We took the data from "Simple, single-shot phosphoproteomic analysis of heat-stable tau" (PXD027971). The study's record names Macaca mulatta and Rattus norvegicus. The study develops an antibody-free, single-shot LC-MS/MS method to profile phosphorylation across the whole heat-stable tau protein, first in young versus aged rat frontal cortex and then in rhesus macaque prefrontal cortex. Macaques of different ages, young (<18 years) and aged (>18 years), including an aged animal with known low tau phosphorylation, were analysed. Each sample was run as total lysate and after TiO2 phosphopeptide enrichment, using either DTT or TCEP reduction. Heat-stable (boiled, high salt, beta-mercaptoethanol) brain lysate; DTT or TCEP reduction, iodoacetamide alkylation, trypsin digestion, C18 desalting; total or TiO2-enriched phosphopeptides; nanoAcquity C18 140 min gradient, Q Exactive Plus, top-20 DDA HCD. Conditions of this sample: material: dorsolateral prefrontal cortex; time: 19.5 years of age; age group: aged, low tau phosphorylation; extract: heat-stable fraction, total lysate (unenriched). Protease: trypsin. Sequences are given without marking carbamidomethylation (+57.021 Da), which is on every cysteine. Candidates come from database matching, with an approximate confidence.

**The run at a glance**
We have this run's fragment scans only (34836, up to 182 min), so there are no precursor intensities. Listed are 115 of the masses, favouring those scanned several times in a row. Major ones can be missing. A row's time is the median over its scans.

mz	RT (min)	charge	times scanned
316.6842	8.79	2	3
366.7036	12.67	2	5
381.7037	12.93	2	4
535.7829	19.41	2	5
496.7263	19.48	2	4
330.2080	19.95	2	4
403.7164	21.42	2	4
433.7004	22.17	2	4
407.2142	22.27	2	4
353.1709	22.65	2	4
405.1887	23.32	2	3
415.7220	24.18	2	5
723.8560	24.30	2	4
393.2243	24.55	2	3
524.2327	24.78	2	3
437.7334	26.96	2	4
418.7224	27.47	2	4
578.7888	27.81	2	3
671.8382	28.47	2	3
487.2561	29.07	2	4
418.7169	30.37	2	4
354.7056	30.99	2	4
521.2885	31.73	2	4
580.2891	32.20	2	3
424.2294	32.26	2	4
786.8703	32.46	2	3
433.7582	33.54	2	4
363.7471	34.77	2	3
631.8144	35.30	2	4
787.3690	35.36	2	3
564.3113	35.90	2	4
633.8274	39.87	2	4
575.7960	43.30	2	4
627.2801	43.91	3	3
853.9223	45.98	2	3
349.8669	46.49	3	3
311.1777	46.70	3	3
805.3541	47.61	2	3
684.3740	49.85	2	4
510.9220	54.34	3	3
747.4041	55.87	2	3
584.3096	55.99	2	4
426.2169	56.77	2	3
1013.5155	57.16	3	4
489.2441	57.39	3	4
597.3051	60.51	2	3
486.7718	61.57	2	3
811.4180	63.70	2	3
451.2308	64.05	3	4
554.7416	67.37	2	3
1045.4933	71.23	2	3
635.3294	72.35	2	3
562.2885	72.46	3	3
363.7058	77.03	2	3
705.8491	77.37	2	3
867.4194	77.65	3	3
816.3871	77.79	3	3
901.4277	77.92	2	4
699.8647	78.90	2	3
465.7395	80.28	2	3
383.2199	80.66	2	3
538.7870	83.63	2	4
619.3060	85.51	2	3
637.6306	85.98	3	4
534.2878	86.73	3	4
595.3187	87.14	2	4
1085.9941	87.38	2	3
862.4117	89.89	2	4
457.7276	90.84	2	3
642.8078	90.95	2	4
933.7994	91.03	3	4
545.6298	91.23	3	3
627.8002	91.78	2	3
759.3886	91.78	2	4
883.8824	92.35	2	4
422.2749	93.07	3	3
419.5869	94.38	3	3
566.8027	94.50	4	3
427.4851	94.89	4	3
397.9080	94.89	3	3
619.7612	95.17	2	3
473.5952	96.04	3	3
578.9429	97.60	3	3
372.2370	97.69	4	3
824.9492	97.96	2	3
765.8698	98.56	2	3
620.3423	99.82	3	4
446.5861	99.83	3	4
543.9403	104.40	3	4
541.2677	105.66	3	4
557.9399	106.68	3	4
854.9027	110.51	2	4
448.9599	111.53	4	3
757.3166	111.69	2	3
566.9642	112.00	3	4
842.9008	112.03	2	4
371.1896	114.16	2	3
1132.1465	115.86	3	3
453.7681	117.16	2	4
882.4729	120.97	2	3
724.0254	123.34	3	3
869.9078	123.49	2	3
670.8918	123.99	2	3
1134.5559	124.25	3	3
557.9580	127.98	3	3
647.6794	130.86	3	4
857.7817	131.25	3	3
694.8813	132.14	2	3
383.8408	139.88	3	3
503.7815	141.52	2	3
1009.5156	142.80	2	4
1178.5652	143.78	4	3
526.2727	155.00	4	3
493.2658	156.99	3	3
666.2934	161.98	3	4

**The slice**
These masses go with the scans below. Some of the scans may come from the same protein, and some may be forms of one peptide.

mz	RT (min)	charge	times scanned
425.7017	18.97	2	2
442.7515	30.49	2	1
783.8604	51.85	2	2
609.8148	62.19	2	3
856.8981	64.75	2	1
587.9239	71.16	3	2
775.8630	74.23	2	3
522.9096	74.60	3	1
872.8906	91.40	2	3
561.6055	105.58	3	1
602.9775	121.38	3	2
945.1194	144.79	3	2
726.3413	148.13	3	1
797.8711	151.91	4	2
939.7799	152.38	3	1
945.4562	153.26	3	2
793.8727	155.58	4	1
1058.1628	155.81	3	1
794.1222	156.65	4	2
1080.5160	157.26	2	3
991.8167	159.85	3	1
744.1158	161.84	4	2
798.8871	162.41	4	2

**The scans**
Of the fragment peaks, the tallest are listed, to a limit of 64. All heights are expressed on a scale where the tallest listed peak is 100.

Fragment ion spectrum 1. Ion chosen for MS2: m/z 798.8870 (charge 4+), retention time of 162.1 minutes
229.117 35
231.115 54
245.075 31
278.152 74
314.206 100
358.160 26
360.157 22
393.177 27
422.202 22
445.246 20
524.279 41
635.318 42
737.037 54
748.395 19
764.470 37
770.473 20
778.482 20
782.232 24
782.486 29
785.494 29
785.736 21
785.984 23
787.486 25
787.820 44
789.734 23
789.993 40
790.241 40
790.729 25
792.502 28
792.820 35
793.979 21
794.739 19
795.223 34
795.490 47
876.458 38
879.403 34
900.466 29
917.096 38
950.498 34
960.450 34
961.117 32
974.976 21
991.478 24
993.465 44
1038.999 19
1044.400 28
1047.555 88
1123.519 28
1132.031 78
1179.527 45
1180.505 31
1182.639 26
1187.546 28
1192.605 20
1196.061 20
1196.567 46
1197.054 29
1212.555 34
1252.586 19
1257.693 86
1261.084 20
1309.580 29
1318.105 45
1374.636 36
First choice: TLVMLDEQGEQLERIEEGMDQINKDMK
Estimated confidence: 99%
From: Synaptosomal-associated protein 25 (SNAP25, P60877)
Peak labels:
- 314.206: b3
- 1132.031: y19^2
- 278.152: y2
- 1196.567: y20^2 13C
- 1318.105: y22^2
- 1179.527: y10
- 993.465: y25^3
- 635.318: y5
- 876.458: y7
- 1374.636: y23^2
- 960.450: y24^3
- 1309.580: y22-NH3^2
- 1187.546: y20-NH3^2
- 1123.519: y19-NH3^2
- 393.177: y3
- 358.160: internal-LDE
- 991.478: y8
- 360.157: internal-MLD
- 974.976: y16^2
- 445.246: b4
- 1196.061: y20^2
- 748.395: y6
- 1038.999: y17^2

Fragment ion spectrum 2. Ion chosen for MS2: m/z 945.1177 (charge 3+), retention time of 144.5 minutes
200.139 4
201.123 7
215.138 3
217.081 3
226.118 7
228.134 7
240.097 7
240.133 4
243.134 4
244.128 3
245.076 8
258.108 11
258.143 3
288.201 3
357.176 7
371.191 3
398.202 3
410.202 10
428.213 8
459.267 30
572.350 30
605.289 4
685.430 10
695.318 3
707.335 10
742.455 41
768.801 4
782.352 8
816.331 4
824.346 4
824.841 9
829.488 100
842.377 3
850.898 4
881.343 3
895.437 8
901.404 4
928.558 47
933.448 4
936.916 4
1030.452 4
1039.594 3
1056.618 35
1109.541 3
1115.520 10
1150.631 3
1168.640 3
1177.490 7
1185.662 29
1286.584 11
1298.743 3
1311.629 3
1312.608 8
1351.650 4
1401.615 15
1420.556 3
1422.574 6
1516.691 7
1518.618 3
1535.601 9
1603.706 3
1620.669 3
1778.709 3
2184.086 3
First choice: VTNDAREN(+0.98)EM(+15.99)DENLEQVSGIIGNLR
Estimated confidence: 60%
Competing matches: VTN(+0.98)DARENEM(+15.99)DENLEQVSGIIGNLR, probability 35%
Same sequence; the site is what is uncertain.
From: Synaptosomal-associated protein 25 (SNAP25, P60877)
Peak labels (top candidate):
- 829.488: y8
- 928.558: y9
- 742.455: y7
- 1056.618: y10
- 459.267: y4
- 572.350: y5
- 1185.662: y11
- 258.108: internal-EQ
- 685.430: y6
- 824.841: b14^2
- 1535.601: b13
- 245.076: internal-EN(+0.98)
- 1177.490: b10
- 357.176: internal-ENL
- 228.134: internal-NL
- 201.123: b2
- 240.097: internal-EQ-H2O
- 226.118: internal-VSG-H2O
- 901.404: b8
- 1030.452: b9
- 816.331: b14-NH3^2
- 200.139: internal-NL-CO
- 240.133: internal-SGI-H2O
- 243.134: internal-LE
- 371.191: internal-LEQ
- 1039.594: y10-NH3
- 288.201: y2
- 215.138: internal-LE-CO
- 258.143: internal-SGI
- 1298.743: y12
- 244.128: internal-VSG
- 1168.640: y11-NH3
- 217.081: internal-EN(+0.98)-CO

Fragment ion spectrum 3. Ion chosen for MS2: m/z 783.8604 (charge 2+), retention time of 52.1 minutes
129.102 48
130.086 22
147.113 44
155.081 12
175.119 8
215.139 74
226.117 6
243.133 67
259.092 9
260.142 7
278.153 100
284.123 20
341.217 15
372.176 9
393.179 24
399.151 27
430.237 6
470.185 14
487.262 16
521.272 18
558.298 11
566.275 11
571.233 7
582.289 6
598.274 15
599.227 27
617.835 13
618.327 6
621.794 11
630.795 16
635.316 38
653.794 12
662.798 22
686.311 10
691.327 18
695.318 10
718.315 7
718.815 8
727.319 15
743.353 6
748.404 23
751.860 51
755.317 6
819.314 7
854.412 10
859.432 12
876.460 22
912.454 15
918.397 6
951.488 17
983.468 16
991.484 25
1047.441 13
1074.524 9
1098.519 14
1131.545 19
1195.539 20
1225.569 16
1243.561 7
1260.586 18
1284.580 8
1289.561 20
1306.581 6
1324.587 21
Against scan 1, the neutral mass is about 1625.81 Da lighter. Recurring here: scan 1's y2, y3, y5, y6, y7 and y8.
First choice: IEEGM(+15.99)DQINKDMK
Estimated confidence: 99%
From: Synaptosomal-associated protein 25 (SNAP25, P60877)
Peak labels:
- 278.153: y2
- 215.139: a2
- 243.133: b2
- 751.860: parent-CH4SO^2
- 129.102: y1-H2O
- 147.113: y1
- 635.316: y5
- 991.484: y8
- 393.179: y3
- 748.404: y6
- 876.460: y7
- 130.086: y1-NH3
- 662.798: y11^2
- 1324.587: y11
- 1289.561: b11
- 1195.539: y10
- 1131.545: y10-CH4SO
- 1260.586: y11-CH4SO
- 521.272: y4
- 1225.569: b11-CH4SO
- 630.795: y11-CH4SO^2
- 598.274: y10^2
- 727.319: y12^2
- 653.794: y11-H2O^2
- 859.432: y7-NH3
- 566.275: y10-CH4SO^2
- 695.318: y12-CH4SO^2
- 372.176: b3
- 1074.524: y9-CH4SO
- 259.092: internal-EE
- 718.815: y12-H2O^2 13C
- 718.315: y12-H2O^2
- 260.142: y2-H2O
- 819.314: b7
- 755.317: b7-CH4SO
- 1306.581: y11-H2O

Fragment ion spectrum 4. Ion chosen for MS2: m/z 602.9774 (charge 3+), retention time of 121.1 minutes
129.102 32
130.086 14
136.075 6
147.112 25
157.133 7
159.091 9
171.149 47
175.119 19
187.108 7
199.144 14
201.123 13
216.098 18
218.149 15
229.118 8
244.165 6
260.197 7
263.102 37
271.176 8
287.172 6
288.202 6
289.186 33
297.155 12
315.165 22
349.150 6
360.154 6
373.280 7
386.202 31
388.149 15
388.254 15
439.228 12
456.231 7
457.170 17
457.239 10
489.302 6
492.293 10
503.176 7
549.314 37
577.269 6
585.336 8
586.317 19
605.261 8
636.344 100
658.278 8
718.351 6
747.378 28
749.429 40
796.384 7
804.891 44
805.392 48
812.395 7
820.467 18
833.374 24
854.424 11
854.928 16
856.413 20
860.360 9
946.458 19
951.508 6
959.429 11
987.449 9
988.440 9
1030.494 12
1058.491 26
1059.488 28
First choice: VVDEREQMAISGGFIR
Estimated confidence: 99%
From: Synaptosomal-associated protein 25 (SNAP25, P60877)
Peak labels:
- 636.344: y6
- 805.392: y14^2 13C
- 171.149: a2
- 804.891: y14^2
- 749.429: y7
- 549.314: y5
- 1059.488: b9 13C
- 747.378: y13^2
- 1058.491: b9
- 315.165: internal-ISGG
- 856.413: b7
- 175.119: y1
- 820.467: y8
- 854.928: y15^2 13C
- 199.144: b2
- 201.123: internal-IS
- 1030.494: a9
- 854.424: y15^2
- 492.293: y4
- 987.449: b8
- 271.176: y2-NH3
- 796.384: y14-NH3^2
- 288.202: y2
- 349.150: internal-SGGF
- 951.508: y9

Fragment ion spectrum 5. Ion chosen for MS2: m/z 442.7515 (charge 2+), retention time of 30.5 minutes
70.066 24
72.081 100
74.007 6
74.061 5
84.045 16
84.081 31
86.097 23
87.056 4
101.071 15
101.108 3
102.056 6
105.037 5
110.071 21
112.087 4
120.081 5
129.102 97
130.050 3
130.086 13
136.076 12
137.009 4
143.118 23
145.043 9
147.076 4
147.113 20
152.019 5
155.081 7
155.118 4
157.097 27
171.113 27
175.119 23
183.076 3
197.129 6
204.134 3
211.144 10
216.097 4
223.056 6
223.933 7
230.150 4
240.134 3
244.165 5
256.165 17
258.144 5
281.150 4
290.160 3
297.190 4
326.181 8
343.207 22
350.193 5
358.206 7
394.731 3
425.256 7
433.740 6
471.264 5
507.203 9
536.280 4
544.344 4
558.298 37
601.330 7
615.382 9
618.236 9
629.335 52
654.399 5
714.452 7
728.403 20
First choice: GVVASQPAR
Estimated confidence: 99%
From: Synaptosomal-associated protein 25 (SNAP25, P60877)
Peak labels:
- 72.081: imm V
- 129.102: a2
- 629.335: y6
- 558.298: y5
- 157.097: b2
- 171.113: internal-VA
- 70.066: imm P
- 143.118: internal-VA-CO
- 175.119: y1
- 343.207: y3
- 728.403: y7
- 256.165: b3
- 84.045: imm Q-NH3
- 101.071: imm Q
- 326.181: y3-NH3
- 433.740: parent-H2O^2
- 471.264: y4
- 258.144: internal-VAS
- 216.097: internal-SQ
- 112.087: imm R-NH3
- 240.134: internal-VAS-H2O

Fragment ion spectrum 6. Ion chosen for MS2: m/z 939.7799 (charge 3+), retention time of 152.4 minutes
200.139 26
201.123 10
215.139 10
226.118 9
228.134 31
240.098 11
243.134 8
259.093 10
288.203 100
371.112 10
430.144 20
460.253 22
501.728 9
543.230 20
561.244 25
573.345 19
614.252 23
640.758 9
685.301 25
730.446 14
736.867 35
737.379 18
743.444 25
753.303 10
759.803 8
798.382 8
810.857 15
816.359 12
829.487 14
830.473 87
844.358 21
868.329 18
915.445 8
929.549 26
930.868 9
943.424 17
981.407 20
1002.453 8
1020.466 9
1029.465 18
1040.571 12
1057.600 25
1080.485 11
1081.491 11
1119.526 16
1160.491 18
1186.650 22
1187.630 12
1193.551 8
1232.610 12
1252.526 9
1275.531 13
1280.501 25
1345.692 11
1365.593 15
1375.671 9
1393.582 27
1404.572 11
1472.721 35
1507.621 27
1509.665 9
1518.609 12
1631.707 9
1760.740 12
First choice: VTNDARENEMDENLEQVSGIIGN(+0.98)LR
Estimated confidence: 99%
From: Synaptosomal-associated protein 25 (SNAP25, P60877)
Peak labels:
- 288.203: y2
- 830.473: y8
- 929.549: y9
- 743.444: y7
- 1057.600: y10
- 1186.650: y11
- 460.253: y4
- 573.345: y5
- 1160.491: b10
- 1029.465: b9
- 1275.531: b11
- 1518.609: b13
- 1040.571: y10-NH3
- 816.359: b14^2
- 1760.740: b15
- 1404.572: b12
- 201.123: b2
- 1631.707: b14
- 759.803: b13^2

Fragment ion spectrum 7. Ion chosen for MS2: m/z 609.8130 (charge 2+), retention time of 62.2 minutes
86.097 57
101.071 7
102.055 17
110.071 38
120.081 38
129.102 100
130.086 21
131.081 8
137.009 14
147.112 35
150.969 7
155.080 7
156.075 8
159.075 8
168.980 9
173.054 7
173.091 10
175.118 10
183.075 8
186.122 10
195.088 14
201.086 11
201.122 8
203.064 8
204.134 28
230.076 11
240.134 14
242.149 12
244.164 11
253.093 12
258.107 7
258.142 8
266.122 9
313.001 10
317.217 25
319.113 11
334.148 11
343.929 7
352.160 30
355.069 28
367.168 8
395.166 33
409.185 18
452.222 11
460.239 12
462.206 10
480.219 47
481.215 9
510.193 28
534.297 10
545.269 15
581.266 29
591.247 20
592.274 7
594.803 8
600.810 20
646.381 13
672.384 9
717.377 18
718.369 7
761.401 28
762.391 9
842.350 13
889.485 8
First choice: EAEKN(+0.98)LTDLGK
Estimated confidence: 99%
From: Synaptosomal-associated protein 25 (SNAP25, P60877)
Peak labels:
- 129.102: y1-H2O
- 86.097: imm L/I
- 147.112: y1
- 761.401: y7
- 204.134: y2
- 317.217: y3
- 130.086: y1-NH3
- 600.810: parent-H2O^2
- 102.055: a1
- 646.381: y6
- 201.086: b2
- 186.122: y2-H2O
- 173.091: a2
- 258.142: y5-H2O^2
- 183.075: b2-H2O

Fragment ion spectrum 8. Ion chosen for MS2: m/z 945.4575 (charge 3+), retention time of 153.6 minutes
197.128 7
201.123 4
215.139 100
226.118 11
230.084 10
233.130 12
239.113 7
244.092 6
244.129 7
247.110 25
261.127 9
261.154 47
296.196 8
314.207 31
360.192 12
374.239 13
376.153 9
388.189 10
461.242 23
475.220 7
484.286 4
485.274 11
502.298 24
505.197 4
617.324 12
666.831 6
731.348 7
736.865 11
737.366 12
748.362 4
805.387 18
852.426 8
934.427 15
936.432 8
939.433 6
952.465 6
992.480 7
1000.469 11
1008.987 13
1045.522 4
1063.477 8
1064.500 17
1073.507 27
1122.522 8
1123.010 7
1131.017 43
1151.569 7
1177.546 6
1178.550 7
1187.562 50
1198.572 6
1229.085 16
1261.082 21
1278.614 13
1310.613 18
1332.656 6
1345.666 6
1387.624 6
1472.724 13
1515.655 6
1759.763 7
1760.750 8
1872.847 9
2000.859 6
First choice: TLVM(+15.99)LDEQGEQLERIEEGMDQINK
Estimated confidence: 99%
From: Synaptosomal-associated protein 25 (SNAP25, P60877)
Peak labels:
- 215.139: b2
- 1187.562: y20^2
- 261.154: y2
- 1131.017: y19^2
- 314.207: b3
- 1073.507: y18^2
- 247.110: internal-VM(+15.99)
- 502.298: y4
- 461.242: b4
- 1261.082: y21^2
- 1310.613: y22^2
- 805.387: y7
- 1064.500: y18-H2O^2
- 1229.085: y21-CH4SO^2
- 934.427: y8
- 374.239: y3
- 1008.987: y17^2
- 1278.614: y22-CH4SO^2
- 617.324: y5
- 360.192: internal-LVM(+15.99)
- 233.130: internal-M(+15.99)L-CO
- 1000.469: y17-NH3^2
- 485.274: y4-NH3
- 376.153: internal-M(+15.99)LD
- 261.127: internal-M(+15.99)L
- 296.196: b3-H2O
- 1063.477: y9
- 197.128: b2-H2O
- 731.348: y12^2
- 244.129: y2-NH3
- 475.220: internal-VM(+15.99)LD
- 1178.550: y20-H2O^2
- 1332.656: y11
- 244.092: internal-DQ
- 666.831: y11^2
- 748.362: y6
- 484.286: y4-H2O
- 505.197: internal-M(+15.99)LDE

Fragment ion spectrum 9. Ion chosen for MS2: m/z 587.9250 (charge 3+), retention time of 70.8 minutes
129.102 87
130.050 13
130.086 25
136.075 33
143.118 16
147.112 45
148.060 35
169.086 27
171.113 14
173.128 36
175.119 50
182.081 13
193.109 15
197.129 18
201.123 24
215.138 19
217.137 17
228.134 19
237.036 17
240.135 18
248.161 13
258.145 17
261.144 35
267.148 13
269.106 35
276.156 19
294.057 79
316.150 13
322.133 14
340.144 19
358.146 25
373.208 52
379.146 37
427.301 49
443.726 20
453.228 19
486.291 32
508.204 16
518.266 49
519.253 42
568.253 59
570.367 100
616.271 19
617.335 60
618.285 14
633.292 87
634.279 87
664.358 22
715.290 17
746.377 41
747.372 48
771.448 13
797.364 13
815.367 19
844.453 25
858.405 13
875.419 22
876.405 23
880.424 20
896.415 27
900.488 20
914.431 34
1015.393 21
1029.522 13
First choice: HMALDM(+15.99)GNEIDTQN(+0.98)R
Estimated confidence: 55%
Competing matches: HMALDM(+15.99)GNEIDTQNR via the M+1 peak, probability 35%; HMALDM(+15.99)GNEIDTQ(+0.98)NR, probability 10%
From: Synaptosomal-associated protein 25 (SNAP25, P60877)
Peak labels (top candidate):
- 634.279: y5
- 568.253: b5
- 175.119: y1
- 747.372: y6
- 519.253: y4
- 269.106: b2
- 358.146: b6^2
- 876.405: y7
- 1015.393: b9
- 340.144: b3
- 616.271: y5-H2O
- 453.228: b4
- 715.290: b6
- 508.204: b9^2
- 322.133: b3-H2O
- 858.405: y7-H2O

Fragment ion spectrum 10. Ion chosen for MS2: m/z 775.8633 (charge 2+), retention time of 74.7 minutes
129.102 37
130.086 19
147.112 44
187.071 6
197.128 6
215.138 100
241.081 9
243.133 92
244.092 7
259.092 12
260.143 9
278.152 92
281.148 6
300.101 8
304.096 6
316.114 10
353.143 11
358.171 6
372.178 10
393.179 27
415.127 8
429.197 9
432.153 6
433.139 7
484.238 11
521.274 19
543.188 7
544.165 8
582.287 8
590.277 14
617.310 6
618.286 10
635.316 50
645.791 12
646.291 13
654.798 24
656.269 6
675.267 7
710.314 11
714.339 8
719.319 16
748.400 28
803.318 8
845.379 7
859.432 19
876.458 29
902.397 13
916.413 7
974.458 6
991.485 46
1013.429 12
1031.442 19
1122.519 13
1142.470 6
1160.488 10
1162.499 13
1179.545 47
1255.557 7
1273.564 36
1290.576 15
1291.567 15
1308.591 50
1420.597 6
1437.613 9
Against scan 3, this peptide measures about 15.99 Da lighter. Shared peaks include scan 3's y1, y2, y3, y4, y5, y6, y7 and y8. Shifted by that mass, divided by the ion's charge: scan 3's b7 to 803.318, b11 to 1273.564, y10 to 1179.545, y10^2 to 590.277, y11 to 1308.591.
First choice: IEEGMDQINKDMK
Estimated confidence: 99%
From: Synaptosomal-associated protein 25 (SNAP25, P60877)
Peak labels:
- 215.138: a2
- 243.133: b2
- 278.152: y2
- 1308.591: y11
- 635.316: y5
- 1179.545: y10
- 991.485: y8
- 147.112: y1
- 129.102: y1-H2O
- 1273.564: b11
- 876.458: y7
- 748.400: y6
- 393.179: y3
- 654.798: y11^2
- 859.432: y7-NH3
- 130.086: y1-NH3
- 521.274: y4
- 719.319: y12^2
- 1291.567: y11-NH3
- 1290.576: y11-H2O
- 590.277: y10^2
- 1122.519: y9
- 646.291: y11-H2O^2 13C
- 1013.429: b9-NH3
- 259.092: internal-EE
- 645.791: y11-H2O^2
- 710.314: y12-H2O^2
- 618.286: y5-NH3
- 372.178: b3
- 316.114: internal-EEG
- 429.197: b4
- 260.143: y2-H2O
- 241.081: internal-EE-H2O
- 803.318: b7
- 1255.557: b11-H2O
- 244.092: internal-DQ
- 916.413: b8
- 675.267: b6
- 433.139: internal-EGMD
- 617.310: y5-H2O
- 358.171: internal-NKD
- 187.071: internal-EG
- 432.153: internal-GMDQ
- 1420.597: y12-NH3
- 304.096: internal-GMD
- 974.458: y8-NH3

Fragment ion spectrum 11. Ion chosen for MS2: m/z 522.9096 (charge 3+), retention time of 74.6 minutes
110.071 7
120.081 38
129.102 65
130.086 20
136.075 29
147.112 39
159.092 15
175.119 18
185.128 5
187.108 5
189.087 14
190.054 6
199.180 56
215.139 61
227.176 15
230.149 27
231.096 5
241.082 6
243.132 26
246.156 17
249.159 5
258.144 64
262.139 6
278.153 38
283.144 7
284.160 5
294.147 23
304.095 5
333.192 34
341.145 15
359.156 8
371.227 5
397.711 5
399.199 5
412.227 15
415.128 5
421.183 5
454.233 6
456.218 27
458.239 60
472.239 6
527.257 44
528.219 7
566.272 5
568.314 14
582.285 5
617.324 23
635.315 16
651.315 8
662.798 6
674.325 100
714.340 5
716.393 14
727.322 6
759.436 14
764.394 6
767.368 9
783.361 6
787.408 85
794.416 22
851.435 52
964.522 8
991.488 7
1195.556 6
The same neutral mass as scan 3, at another charge, but 22 min later. The peaks in common include scan 3's b2, y1, y2, y5, y8, y10, y11^2 and y12^2.
First choice: IEEGM(+15.99)DQINKDMK
Estimated confidence: 80%
Competing matches: IEEGMDQINKDM(+15.99)K, probability 20%
Same sequence; the site is what is uncertain.
From: Synaptosomal-associated protein 25 (SNAP25, P60877)
Peak labels (top candidate):
- 129.102: y1-H2O
- 215.139: a2
- 147.112: y1
- 278.153: y2
- 243.132: b2
- 130.086: y1-NH3
- 635.315: y5
- 991.488: y8
- 1195.556: y10
- 662.798: y11^2
- 727.322: y12^2
Likely interfering peptide: SGIIFAGHDK (2+, m/z 522.78): b3 258.144, y2 262.139, b4 371.227, y3 399.199, y4 456.218, y5 527.257, y6 674.325, y7 787.408

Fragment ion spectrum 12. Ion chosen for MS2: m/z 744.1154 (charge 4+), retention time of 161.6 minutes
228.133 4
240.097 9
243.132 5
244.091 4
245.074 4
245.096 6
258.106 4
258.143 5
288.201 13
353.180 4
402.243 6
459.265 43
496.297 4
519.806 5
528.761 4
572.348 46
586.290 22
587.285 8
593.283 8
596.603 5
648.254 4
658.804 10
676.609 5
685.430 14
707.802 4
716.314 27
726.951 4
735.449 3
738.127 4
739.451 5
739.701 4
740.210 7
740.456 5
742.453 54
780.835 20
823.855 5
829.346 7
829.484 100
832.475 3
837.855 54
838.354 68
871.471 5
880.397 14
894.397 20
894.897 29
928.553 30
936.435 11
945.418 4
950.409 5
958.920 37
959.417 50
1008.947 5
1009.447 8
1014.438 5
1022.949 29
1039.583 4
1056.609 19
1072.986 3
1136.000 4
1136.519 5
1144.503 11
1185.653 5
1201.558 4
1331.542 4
First choice: RVTNDARENEMDENLEQVSGIIGNLR via the M+1 peak
Estimated confidence: 90%
From: Synaptosomal-associated protein 25 (SNAP25, P60877)
Peak labels:
- 829.484: y8
- 838.354: b14^2 13C
- 742.453: y7
- 837.855: b14^2
- 959.417: b16^2 13C
- 572.348: y5
- 459.265: y4
- 958.920: b16^2
- 928.553: y9
- 1022.949: b17^2
- 894.897: b15^2 13C
- 716.314: b12^2
- 586.290: b5
- 780.835: b13^2
- 894.397: b15^2
- 1056.609: y10
- 685.430: y6
- 288.201: y2
- 1144.503: b20^2
- 658.804: b11^2
- 240.097: internal-EQ-H2O
- 593.283: b10^2
- 829.346: b14-NH3^2
- 402.243: y3
- 596.603: b15^3
- 243.132: internal-LE
- 1185.653: y11
- 950.409: b16-NH3^2
- 1014.438: b17-NH3^2
- 519.806: y10-H2O^2
- 258.143: internal-SGI
- 258.106: internal-EQ
- 1039.583: y10-NH3
- 1136.000: b20-NH3^2
- 244.091: internal-EN
- 245.074: internal-DE
- 228.133: internal-NL
- 707.802: b12-NH3^2
- 528.761: b9^2

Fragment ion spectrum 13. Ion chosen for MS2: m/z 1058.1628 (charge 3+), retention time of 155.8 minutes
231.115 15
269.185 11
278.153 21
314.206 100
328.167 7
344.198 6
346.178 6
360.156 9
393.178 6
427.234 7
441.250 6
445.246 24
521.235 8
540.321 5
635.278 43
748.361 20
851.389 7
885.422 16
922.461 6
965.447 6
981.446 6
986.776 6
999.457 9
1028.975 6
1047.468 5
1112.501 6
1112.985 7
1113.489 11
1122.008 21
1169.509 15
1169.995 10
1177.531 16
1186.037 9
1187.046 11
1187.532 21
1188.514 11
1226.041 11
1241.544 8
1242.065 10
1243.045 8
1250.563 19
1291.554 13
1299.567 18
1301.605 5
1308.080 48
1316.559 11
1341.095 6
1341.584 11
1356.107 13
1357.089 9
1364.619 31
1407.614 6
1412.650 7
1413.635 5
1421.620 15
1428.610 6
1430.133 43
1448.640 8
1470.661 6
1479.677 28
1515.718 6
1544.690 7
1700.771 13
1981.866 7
First choice: TLVMLDEQGEQLDRVEEGMNHINQDMK
Estimated confidence: 99%
From: a variant or close relative of Synaptosomal-associated protein 25 (SNAP25, P60877)
Peak labels:
- 314.206: b3
- 1308.080: y22^2
- 1430.133: y24^2
- 635.278: y5
- 1364.619: y23^2
- 1479.677: y25^2
- 445.246: b4
- 1187.532: y10
- 1122.008: y19^2
- 278.153: y2
- 748.361: y6
- 1250.563: y21^2
- 885.422: y7
- 1177.531: y20-NH3^2
- 231.115: internal-VM
- 1169.509: y10-H2O
- 1421.620: y24-NH3^2
- 1700.771: y14
- 1356.107: y23-NH3^2
- 1316.559: y11
- 1113.489: y9-NH3
- 1186.037: y20^2
- 999.457: y8
- 360.156: internal-MLD
- 521.235: y4
- 1241.544: y21-H2O^2
- 1544.690: y13
- 427.234: b4-H2O
- 1028.975: y17^2
- 393.178: y3
- 1470.661: y25-H2O^2
- 344.198: internal-LVM
- 1112.501: y9-H2O
- 986.776: y25^3
- 981.446: y8-H2O
- 540.321: b5-H2O

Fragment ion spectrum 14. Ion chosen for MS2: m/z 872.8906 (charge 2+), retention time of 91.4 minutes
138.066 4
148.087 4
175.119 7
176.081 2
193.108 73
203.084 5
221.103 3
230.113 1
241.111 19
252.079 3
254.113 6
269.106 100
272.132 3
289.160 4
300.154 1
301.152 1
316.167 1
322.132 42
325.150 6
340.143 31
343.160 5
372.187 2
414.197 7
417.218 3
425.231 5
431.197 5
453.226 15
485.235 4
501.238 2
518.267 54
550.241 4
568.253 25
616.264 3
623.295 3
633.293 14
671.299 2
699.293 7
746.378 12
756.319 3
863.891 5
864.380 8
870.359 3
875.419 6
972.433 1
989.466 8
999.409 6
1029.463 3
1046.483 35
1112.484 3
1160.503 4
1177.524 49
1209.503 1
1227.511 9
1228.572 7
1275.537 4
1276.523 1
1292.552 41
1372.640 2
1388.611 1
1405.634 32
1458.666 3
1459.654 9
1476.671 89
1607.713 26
First choice: HMALDMGNEIDTQNR
Estimated confidence: 99%
From: Synaptosomal-associated protein 25 (SNAP25, P60877)
Peak labels:
- 269.106: b2
- 1476.671: y13
- 518.267: y4
- 1177.524: y10
- 322.132: b3-H2O
- 1292.552: y11
- 1046.483: y9
- 1405.634: y12
- 340.143: b3
- 1607.713: y14
- 568.253: b5
- 241.111: a2
- 453.226: b4
- 633.293: y5
- 746.378: y6
- 1227.511: b11
- 1459.654: y13-NH3
- 864.380: parent-NH3^2
- 989.466: y8
- 175.119: y1
- 699.293: b6
- 414.197: internal-GNEI
- 999.409: b9
- 875.419: y7
- 203.084: internal-MA
- 425.231: a4
- 863.891: parent-H2O^2
- 431.197: internal-MALD
- 550.241: b5-H2O
- 1160.503: y10-NH3
- 289.160: y2
- 417.218: y3
- 870.359: b8
- 1112.484: b10
- 756.319: b7
- 616.264: y5-NH3
- 272.132: y2-NH3
- 1458.666: y13-H2O
- 1029.463: y9-NH3
- 501.238: y4-NH3
- 671.299: a6
- 1388.611: y12-NH3
- 300.154: internal-ALD
- 316.167: internal-MAL
- 972.433: y8-NH3
- 230.113: internal-TQ
- 1209.503: b11-H2O

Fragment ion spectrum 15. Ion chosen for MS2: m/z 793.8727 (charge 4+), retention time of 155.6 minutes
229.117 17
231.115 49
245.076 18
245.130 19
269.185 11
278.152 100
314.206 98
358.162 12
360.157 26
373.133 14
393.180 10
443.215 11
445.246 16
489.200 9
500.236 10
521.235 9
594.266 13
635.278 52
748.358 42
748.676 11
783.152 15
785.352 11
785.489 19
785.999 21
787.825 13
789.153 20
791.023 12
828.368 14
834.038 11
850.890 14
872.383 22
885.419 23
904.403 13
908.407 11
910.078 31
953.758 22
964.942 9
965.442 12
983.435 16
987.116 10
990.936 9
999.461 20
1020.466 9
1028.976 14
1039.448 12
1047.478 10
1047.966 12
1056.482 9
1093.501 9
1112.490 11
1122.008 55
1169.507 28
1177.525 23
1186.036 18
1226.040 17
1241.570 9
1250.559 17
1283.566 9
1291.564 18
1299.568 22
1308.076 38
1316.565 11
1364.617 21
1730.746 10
Same neutral mass as scan 13, at another charge and at about the same time. Recurring here: scan 13's y8, y11, y17^2, y19^2, y20^2, y21^2, y22^2 and y23^2.
First choice: TLVMLDEQGEQLDRVEEGMNHINQDMK
Estimated confidence: 99%
From: a variant or close relative of Synaptosomal-associated protein 25 (SNAP25, P60877)
Peak labels:
- 278.152: y2
- 314.206: b3
- 1122.008: y19^2
- 635.278: y5
- 231.115: internal-VM
- 748.358: y6
- 1308.076: y22^2
- 910.078: y23^3
- 1169.507: y10-H2O
- 360.157: internal-MLD
- 1177.525: y20-NH3^2
- 885.419: y7
- 872.383: y22^3
- 953.758: y24^3
- 1364.617: y23^2
- 999.461: y8
- 245.130: internal-ML
- 245.076: internal-DE
- 1186.036: y20^2
- 1250.559: y21^2
- 229.117: internal-LD
- 445.246: b4
- 373.133: internal-DEQ
- 1028.976: y17^2
- 850.890: y14^2
- 594.266: y10^2
- 965.442: y16^2 13C
- 791.023: y20^3
- 834.038: y21^3
- 1112.490: y9-H2O
- 908.407: y15^2
- 443.215: y7^2
- 1316.565: y11
- 393.180: y3
- 500.236: y8^2
- 1093.501: y18^2
- 1020.466: y17-NH3^2
- 521.235: y4
- 964.942: y16^2
- 489.200: internal-MLDE

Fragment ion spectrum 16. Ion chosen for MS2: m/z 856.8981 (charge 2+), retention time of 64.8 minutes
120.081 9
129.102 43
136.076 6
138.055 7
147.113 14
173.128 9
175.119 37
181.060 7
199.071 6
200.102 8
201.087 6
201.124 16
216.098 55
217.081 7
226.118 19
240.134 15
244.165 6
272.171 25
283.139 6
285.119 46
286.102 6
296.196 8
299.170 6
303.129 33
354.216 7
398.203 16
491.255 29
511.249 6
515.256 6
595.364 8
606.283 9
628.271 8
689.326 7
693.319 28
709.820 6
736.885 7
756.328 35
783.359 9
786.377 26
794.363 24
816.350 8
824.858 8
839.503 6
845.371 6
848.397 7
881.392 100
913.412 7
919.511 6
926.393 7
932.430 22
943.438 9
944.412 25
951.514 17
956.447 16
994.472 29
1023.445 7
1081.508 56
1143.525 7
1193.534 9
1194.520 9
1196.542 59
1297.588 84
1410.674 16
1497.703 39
First choice: SQSLTN(+0.98)SLSTSDTSQR
Estimated confidence: 99%
From: Synapsin III (SYN3, F7HFD1)
Peak labels:
- 881.392: y8
- 1297.588: y12
- 1196.542: y11
- 1081.508: y10
- 216.098: b2
- 285.119: b3-H2O
- 1497.703: y14
- 175.119: y1
- 303.129: b3
- 491.255: y4
- 994.472: y9
- 693.319: y6
- 794.363: y7
- 1410.674: y13
- 398.203: b4-H2O
- 201.124: internal-SL
- 606.283: y5
- 173.128: internal-SL-CO
- 217.081: internal-TN(+0.98)
- 848.397: parent-NH3^2
- 199.071: b2-NH3
- 286.102: b3-NH3

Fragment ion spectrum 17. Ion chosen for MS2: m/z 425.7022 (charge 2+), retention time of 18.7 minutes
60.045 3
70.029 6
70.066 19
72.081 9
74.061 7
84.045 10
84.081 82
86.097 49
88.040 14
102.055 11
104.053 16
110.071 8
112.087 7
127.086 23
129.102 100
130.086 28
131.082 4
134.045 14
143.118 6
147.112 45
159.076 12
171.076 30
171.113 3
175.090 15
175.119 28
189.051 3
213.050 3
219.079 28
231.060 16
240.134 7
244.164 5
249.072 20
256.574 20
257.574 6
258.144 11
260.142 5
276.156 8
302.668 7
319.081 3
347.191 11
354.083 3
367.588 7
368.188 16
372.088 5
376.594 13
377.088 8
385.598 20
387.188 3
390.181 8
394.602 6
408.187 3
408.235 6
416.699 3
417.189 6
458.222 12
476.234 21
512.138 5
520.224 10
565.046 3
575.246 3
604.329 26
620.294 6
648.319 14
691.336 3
First choice: DMKEAEK
Estimated confidence: 99%
From: Synaptosomal-associated protein 25 (SNAP25, P60877)
Peak labels:
- 129.102: y1-H2O
- 84.081: imm K-NH3
- 147.112: y1
- 130.086: y1-NH3
- 219.079: a2
- 604.329: y5
- 476.234: y4
- 368.188: y6^2
- 104.053: imm M
- 88.040: a1
- 458.222: y4-H2O
- 347.191: y3
- 258.144: y2-H2O
- 102.055: imm E
- 84.045: imm E-H2O
- 276.156: y2
- 302.668: y5^2
- 417.189: parent-NH3^2
- 575.246: b5
- 416.699: parent-H2O^2

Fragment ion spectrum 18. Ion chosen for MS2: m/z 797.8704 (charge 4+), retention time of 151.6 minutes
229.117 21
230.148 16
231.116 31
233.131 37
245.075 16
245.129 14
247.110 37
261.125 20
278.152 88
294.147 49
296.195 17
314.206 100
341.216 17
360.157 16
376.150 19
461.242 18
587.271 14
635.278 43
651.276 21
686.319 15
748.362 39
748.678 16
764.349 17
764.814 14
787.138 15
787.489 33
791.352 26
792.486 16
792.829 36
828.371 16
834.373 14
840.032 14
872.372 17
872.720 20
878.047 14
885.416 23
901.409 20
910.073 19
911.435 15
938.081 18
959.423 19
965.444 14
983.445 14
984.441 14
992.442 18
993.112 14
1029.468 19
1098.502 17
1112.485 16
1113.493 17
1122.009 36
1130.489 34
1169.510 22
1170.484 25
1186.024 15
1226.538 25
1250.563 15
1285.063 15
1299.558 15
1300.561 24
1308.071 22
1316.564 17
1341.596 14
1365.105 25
Relative to scan 13, the neutral mass is about 15.99 Da heavier. The peaks in common include that scan's y5, y6, y7, y11, y19^2, y20^2, y21^2 and y22^2. Shifted by that mass: scan 13's b4 to 461.242.
First choice: TLVM(+15.99)LDEQGEQLDRVEEGMNHINQDMK
Estimated confidence: 99%
From: a variant or close relative of Synaptosomal-associated protein 25 (SNAP25, P60877)
Peak labels:
- 314.206: b3
- 278.152: y2
- 635.278: y5
- 748.362: y6
- 247.110: internal-VM(+15.99)
- 1122.009: y19^2
- 1130.489: y9
- 1170.484: y10-NH3
- 1300.561: y11-NH3 13C
- 885.416: y7
- 1308.071: y22^2
- 1169.510: y10-H2O
- 229.117: internal-LD
- 261.125: y4^2
- 910.073: y23^3
- 376.150: y3-NH3
- 461.242: b4
- 1316.564: y11
- 872.372: y22^3
- 296.195: b3-H2O
- 1113.493: y9-NH3
- 245.075: internal-DE
- 1112.485: y9-H2O
- 1299.558: y11-NH3
- 1186.024: y20^2
- 686.319: y17^3
- 1250.563: y21^2

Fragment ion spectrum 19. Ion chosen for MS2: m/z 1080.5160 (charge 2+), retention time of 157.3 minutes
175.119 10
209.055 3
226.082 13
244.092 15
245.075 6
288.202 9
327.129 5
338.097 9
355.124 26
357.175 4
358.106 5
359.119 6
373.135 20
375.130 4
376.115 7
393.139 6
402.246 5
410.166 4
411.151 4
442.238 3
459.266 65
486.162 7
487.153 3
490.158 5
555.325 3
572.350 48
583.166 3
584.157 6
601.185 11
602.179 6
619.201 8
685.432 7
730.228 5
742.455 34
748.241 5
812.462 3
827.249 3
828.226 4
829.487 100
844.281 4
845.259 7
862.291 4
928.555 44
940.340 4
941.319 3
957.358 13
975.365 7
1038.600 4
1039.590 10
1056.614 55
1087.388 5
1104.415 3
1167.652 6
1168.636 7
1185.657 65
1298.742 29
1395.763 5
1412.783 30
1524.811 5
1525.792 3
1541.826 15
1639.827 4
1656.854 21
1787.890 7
First choice: ENEMDENLEQVSGIIGNLR
Estimated confidence: 99%
From: Synaptosomal-associated protein 25 (SNAP25, P60877)
Peak labels:
- 829.487: y8
- 1185.657: y11
- 459.266: y4
- 1056.614: y10
- 572.350: y5
- 928.555: y9
- 742.455: y7
- 1412.783: y13
- 1298.742: y12
- 355.124: b3-H2O
- 1656.854: y15
- 373.135: b3
- 1541.826: y14
- 244.092: b2
- 226.082: b2-H2O
- 957.358: b8-H2O
- 601.185: b5-H2O
- 175.119: y1
- 1039.590: y10-NH3
- 288.202: y2
- 619.201: b5
- 486.162: b4-H2O
- 685.432: y6
- 975.365: b8
- 1787.890: y16
- 1168.636: y11-NH3
- 845.259: b7-NH3
- 376.115: internal-EMD
- 359.119: internal-DEN
- 602.179: b5-NH3
- 245.075: internal-DE
- 1167.652: y11-H2O
- 402.246: y3
- 358.106: internal-EMD-H2O
- 730.228: b6-H2O
- 748.241: b6
- 490.158: internal-NEMD
- 1087.388: b9-NH3
- 1395.763: y13-NH3
- 1524.811: y14-NH3
- 1639.827: y15-NH3
- 1038.600: y10-H2O
- 862.291: b7
- 375.130: internal-NEM
- 844.281: b7-H2O
- 357.175: internal-ENL
- 1104.415: b9
- 555.325: y5-NH3
- 487.153: b4-NH3
- 812.462: y8-NH3
- 442.238: y4-NH3

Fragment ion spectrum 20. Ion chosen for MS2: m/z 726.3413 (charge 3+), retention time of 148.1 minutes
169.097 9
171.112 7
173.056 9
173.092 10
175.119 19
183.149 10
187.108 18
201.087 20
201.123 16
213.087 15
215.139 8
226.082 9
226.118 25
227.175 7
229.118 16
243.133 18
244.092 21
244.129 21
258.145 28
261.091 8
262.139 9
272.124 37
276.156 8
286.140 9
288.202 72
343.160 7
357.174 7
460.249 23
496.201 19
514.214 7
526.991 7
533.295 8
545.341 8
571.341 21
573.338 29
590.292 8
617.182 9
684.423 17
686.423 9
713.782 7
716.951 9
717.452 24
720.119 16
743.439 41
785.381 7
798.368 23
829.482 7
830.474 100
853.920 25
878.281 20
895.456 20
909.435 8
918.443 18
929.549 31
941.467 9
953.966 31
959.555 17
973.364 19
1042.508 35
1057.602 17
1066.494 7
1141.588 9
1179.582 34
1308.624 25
Compared with scan 19, the neutral mass is about 16.98 Da heavier. Recurring here: scan 19's b2, y1 and y2.
First choice: ENEM(+15.99)DENLEQVSGIIGN(+0.98)LR
Estimated confidence: 99%
From: Synaptosomal-associated protein 25 (SNAP25, P60877)
Peak labels:
- 830.474: y8
- 288.202: y2
- 743.439: y7
- 929.549: y9
- 573.338: y5
- 258.145: internal-SGI
- 226.118: internal-VSG-H2O
- 460.249: y4
- 244.092: b2
- 244.129: internal-VSG
- 878.281: b7
- 175.119: y1
- 973.364: b8-H2O
- 1057.602: y10
- 226.082: b2-H2O
- 286.140: internal-IGN(+0.98)
- 686.423: y6
- 617.182: b5-H2O

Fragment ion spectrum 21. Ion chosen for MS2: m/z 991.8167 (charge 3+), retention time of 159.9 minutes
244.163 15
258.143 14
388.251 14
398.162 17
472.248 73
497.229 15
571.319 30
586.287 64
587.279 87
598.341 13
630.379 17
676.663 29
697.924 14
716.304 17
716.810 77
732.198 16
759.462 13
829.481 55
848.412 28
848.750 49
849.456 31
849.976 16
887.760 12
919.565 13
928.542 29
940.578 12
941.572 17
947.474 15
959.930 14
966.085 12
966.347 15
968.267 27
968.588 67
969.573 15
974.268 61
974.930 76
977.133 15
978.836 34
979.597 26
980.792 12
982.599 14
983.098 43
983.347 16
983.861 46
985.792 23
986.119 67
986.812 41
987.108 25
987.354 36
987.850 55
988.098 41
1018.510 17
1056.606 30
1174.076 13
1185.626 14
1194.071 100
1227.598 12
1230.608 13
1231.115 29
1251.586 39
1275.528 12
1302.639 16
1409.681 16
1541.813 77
Compared with scan 19, this peptide measures about 813.41 Da heavier. The peaks in common include that scan's y8, y9, y10 and y14.
First choice: RVTN(+0.98)DARENEMDENLEQVSGIIGNLR
Estimated confidence: 60%
From: Synaptosomal-associated protein 25 (SNAP25, P60877), if the peptide is right
Peak labels:
- 1194.071: y21^2
- 587.279: b5
- 1541.813: y14
- 716.810: b12^2
- 472.248: b4
- 986.119: parent-NH3^3
- 829.481: y8
- 1251.586: y22^2
- 1056.606: y10
- 928.542: y9
- 985.792: parent-H2O^3
- 258.143: internal-SGI

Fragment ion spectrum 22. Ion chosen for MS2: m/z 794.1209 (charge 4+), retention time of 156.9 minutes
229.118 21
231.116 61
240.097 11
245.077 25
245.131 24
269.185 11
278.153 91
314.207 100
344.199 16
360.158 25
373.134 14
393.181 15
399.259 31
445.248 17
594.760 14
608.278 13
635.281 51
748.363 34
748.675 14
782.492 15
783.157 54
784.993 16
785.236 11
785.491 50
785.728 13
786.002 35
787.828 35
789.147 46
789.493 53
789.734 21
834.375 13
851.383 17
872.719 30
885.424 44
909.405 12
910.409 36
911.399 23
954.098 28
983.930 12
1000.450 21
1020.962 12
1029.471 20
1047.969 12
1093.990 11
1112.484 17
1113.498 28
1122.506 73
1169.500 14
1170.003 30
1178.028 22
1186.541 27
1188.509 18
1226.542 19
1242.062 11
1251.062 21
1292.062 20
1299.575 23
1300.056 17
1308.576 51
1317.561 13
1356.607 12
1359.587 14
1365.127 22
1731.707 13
Compared with scan 13, the neutral mass is about 0.99 Da heavier. Shared peaks include that scan's b3, b4, y2, y3, y5, y6 and y7. Moved by the same mass, divided by the ion's charge: scan 13's y8 to 1000.450, y10 to 1188.509, y11 to 1317.561, y17^2 to 1029.471, y19^2 to 1122.506.
First choice: TLVMLDEQGEQLDRVEEGMN(+0.98)HINQDMK
Estimated confidence: 99%
From: a variant or close relative of Synaptosomal-associated protein 25 (SNAP25, P60877)
Peak labels:
- 314.207: b3
- 278.153: y2
- 1122.506: y19^2
- 231.116: internal-VM
- 1308.576: y22^2
- 635.281: y5
- 885.424: y7
- 910.409: y23^3
- 748.363: y6
- 872.719: y22^3
- 954.098: y24^3
- 1113.498: y9-H2O
- 1186.541: y20^2
- 245.077: internal-DE
- 360.158: internal-MLD
- 245.131: internal-ML
- 1299.575: y22-H2O^2
- 1178.028: y20-NH3^2
- 1365.127: y23^2
- 229.118: internal-LD
- 1000.450: y8
- 1251.062: y21^2
- 1029.471: y17^2
- 1188.509: y10
- 851.383: y14^2
- 1300.056: y22-NH3^2
- 445.248: b4
- 344.199: internal-LVM
- 393.181: y3
- 373.134: internal-DEQ
- 594.760: y10^2
- 748.675: y19^3
- 834.375: y21^3
- 1317.561: y11
- 1020.962: y17-NH3^2
- 1356.607: y23-NH3^2
- 1093.990: y18^2
- 1242.062: y21-H2O^2

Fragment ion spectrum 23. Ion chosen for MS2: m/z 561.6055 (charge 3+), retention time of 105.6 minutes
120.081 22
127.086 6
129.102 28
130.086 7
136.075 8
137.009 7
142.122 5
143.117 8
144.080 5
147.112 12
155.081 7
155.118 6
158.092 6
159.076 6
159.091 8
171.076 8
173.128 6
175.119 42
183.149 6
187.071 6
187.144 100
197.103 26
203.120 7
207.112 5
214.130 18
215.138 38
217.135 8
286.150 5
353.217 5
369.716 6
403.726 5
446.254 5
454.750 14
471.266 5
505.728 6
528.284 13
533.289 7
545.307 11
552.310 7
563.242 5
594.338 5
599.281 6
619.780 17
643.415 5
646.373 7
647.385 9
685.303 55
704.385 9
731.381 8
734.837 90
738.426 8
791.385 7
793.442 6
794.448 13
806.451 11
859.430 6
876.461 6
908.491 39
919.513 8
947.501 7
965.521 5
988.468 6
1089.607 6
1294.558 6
Relative to scan 8, this peptide measures about 1151.56 Da lighter. Recurring here: scan 8's b2. Shifted by that mass, divided by the ion's charge: that scan's y21^2 to 685.303 (y11^2 here), y22^2 to 734.837 (y12^2 here).
First choice: TLVMLDEQGEQLER and a sodium ion in place of a proton (+21.982 Da), position not fixed by the fragments
Estimated confidence: 90%
From: Synaptosomal-associated protein 25 (SNAP25, P60877)
Peak labels:
- 187.144: a2
- 734.837: y12^2
- 685.303: y11^2
- 175.119: y1
- 215.138: b2
- 619.780: y10^2
- 545.307: y4
- 791.385: y13^2
- 505.728: y8^2
- 159.076: internal-GE-CO
- 859.430: y7
- 158.092: y1-NH3
- 187.071: internal-GE
- 286.150: y2-H2O
- 563.242: y9^2

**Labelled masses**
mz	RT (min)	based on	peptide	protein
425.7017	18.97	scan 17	DMKEAEK	SNAP25
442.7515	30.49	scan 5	GVVASQPAR	SNAP25
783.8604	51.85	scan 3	IEEGM(+15.99)DQINKDMK	SNAP25
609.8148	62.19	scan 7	EAEKN(+0.98)LTDLGK	SNAP25
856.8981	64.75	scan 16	SQSLTN(+0.98)SLSTSDTSQR	SYN3
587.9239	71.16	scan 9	HMALDM(+15.99)GNEIDTQN(+0.98)R (modification uncertain)	SNAP25
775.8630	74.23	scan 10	IEEGMDQINKDMK	SNAP25
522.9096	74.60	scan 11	IEEGM(+15.99)DQINKDMK (site uncertain)	SNAP25
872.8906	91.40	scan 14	HMALDMGNEIDTQNR	SNAP25
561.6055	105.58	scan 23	TLVMLDEQGEQLER plus a sodium ion in place of a proton (+21.982 Da), site not determined	SNAP25
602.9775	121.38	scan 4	VVDEREQMAISGGFIR	SNAP25
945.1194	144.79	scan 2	VTNDAREN(+0.98)EM(+15.99)DENLEQVSGIIGNLR (site uncertain)	SNAP25
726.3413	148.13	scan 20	ENEM(+15.99)DENLEQVSGIIGN(+0.98)LR	SNAP25
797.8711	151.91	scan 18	TLVM(+15.99)LDEQGEQLDRVEEGMNHINQDMK	a variant or close relative of SNAP25
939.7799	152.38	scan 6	VTNDARENEMDENLEQVSGIIGN(+0.98)LR	SNAP25
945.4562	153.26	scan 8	TLVM(+15.99)LDEQGEQLERIEEGMDQINK	SNAP25
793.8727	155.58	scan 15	TLVMLDEQGEQLDRVEEGMNHINQDMK	a variant or close relative of SNAP25
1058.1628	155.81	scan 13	TLVMLDEQGEQLDRVEEGMNHINQDMK	a variant or close relative of SNAP25
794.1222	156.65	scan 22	TLVMLDEQGEQLDRVEEGMN(+0.98)HINQDMK	a variant or close relative of SNAP25
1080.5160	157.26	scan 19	ENEMDENLEQVSGIIGNLR	SNAP25
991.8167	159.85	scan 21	RVTN(+0.98)DARENEMDENLEQVSGIIGNLR (uncertain)	SNAP25, if the peptide is right
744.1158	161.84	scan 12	RVTNDARENEMDENLEQVSGIIGNLR via the M+1 peak	SNAP25
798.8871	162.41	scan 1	TLVMLDEQGEQLERIEEGMDQINKDMK	SNAP25

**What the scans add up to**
- Scans 1, 2, 3, 4, 5, 6, 7, 8, 9, 10, 11, 12, 13, 14, 15, 17, 18, 19, 20, 22 and 23: 13 peptides of Synaptosomal-associated protein 25 (SNAP25, P60877) or of its close relatives. Scan 21 may belong here too.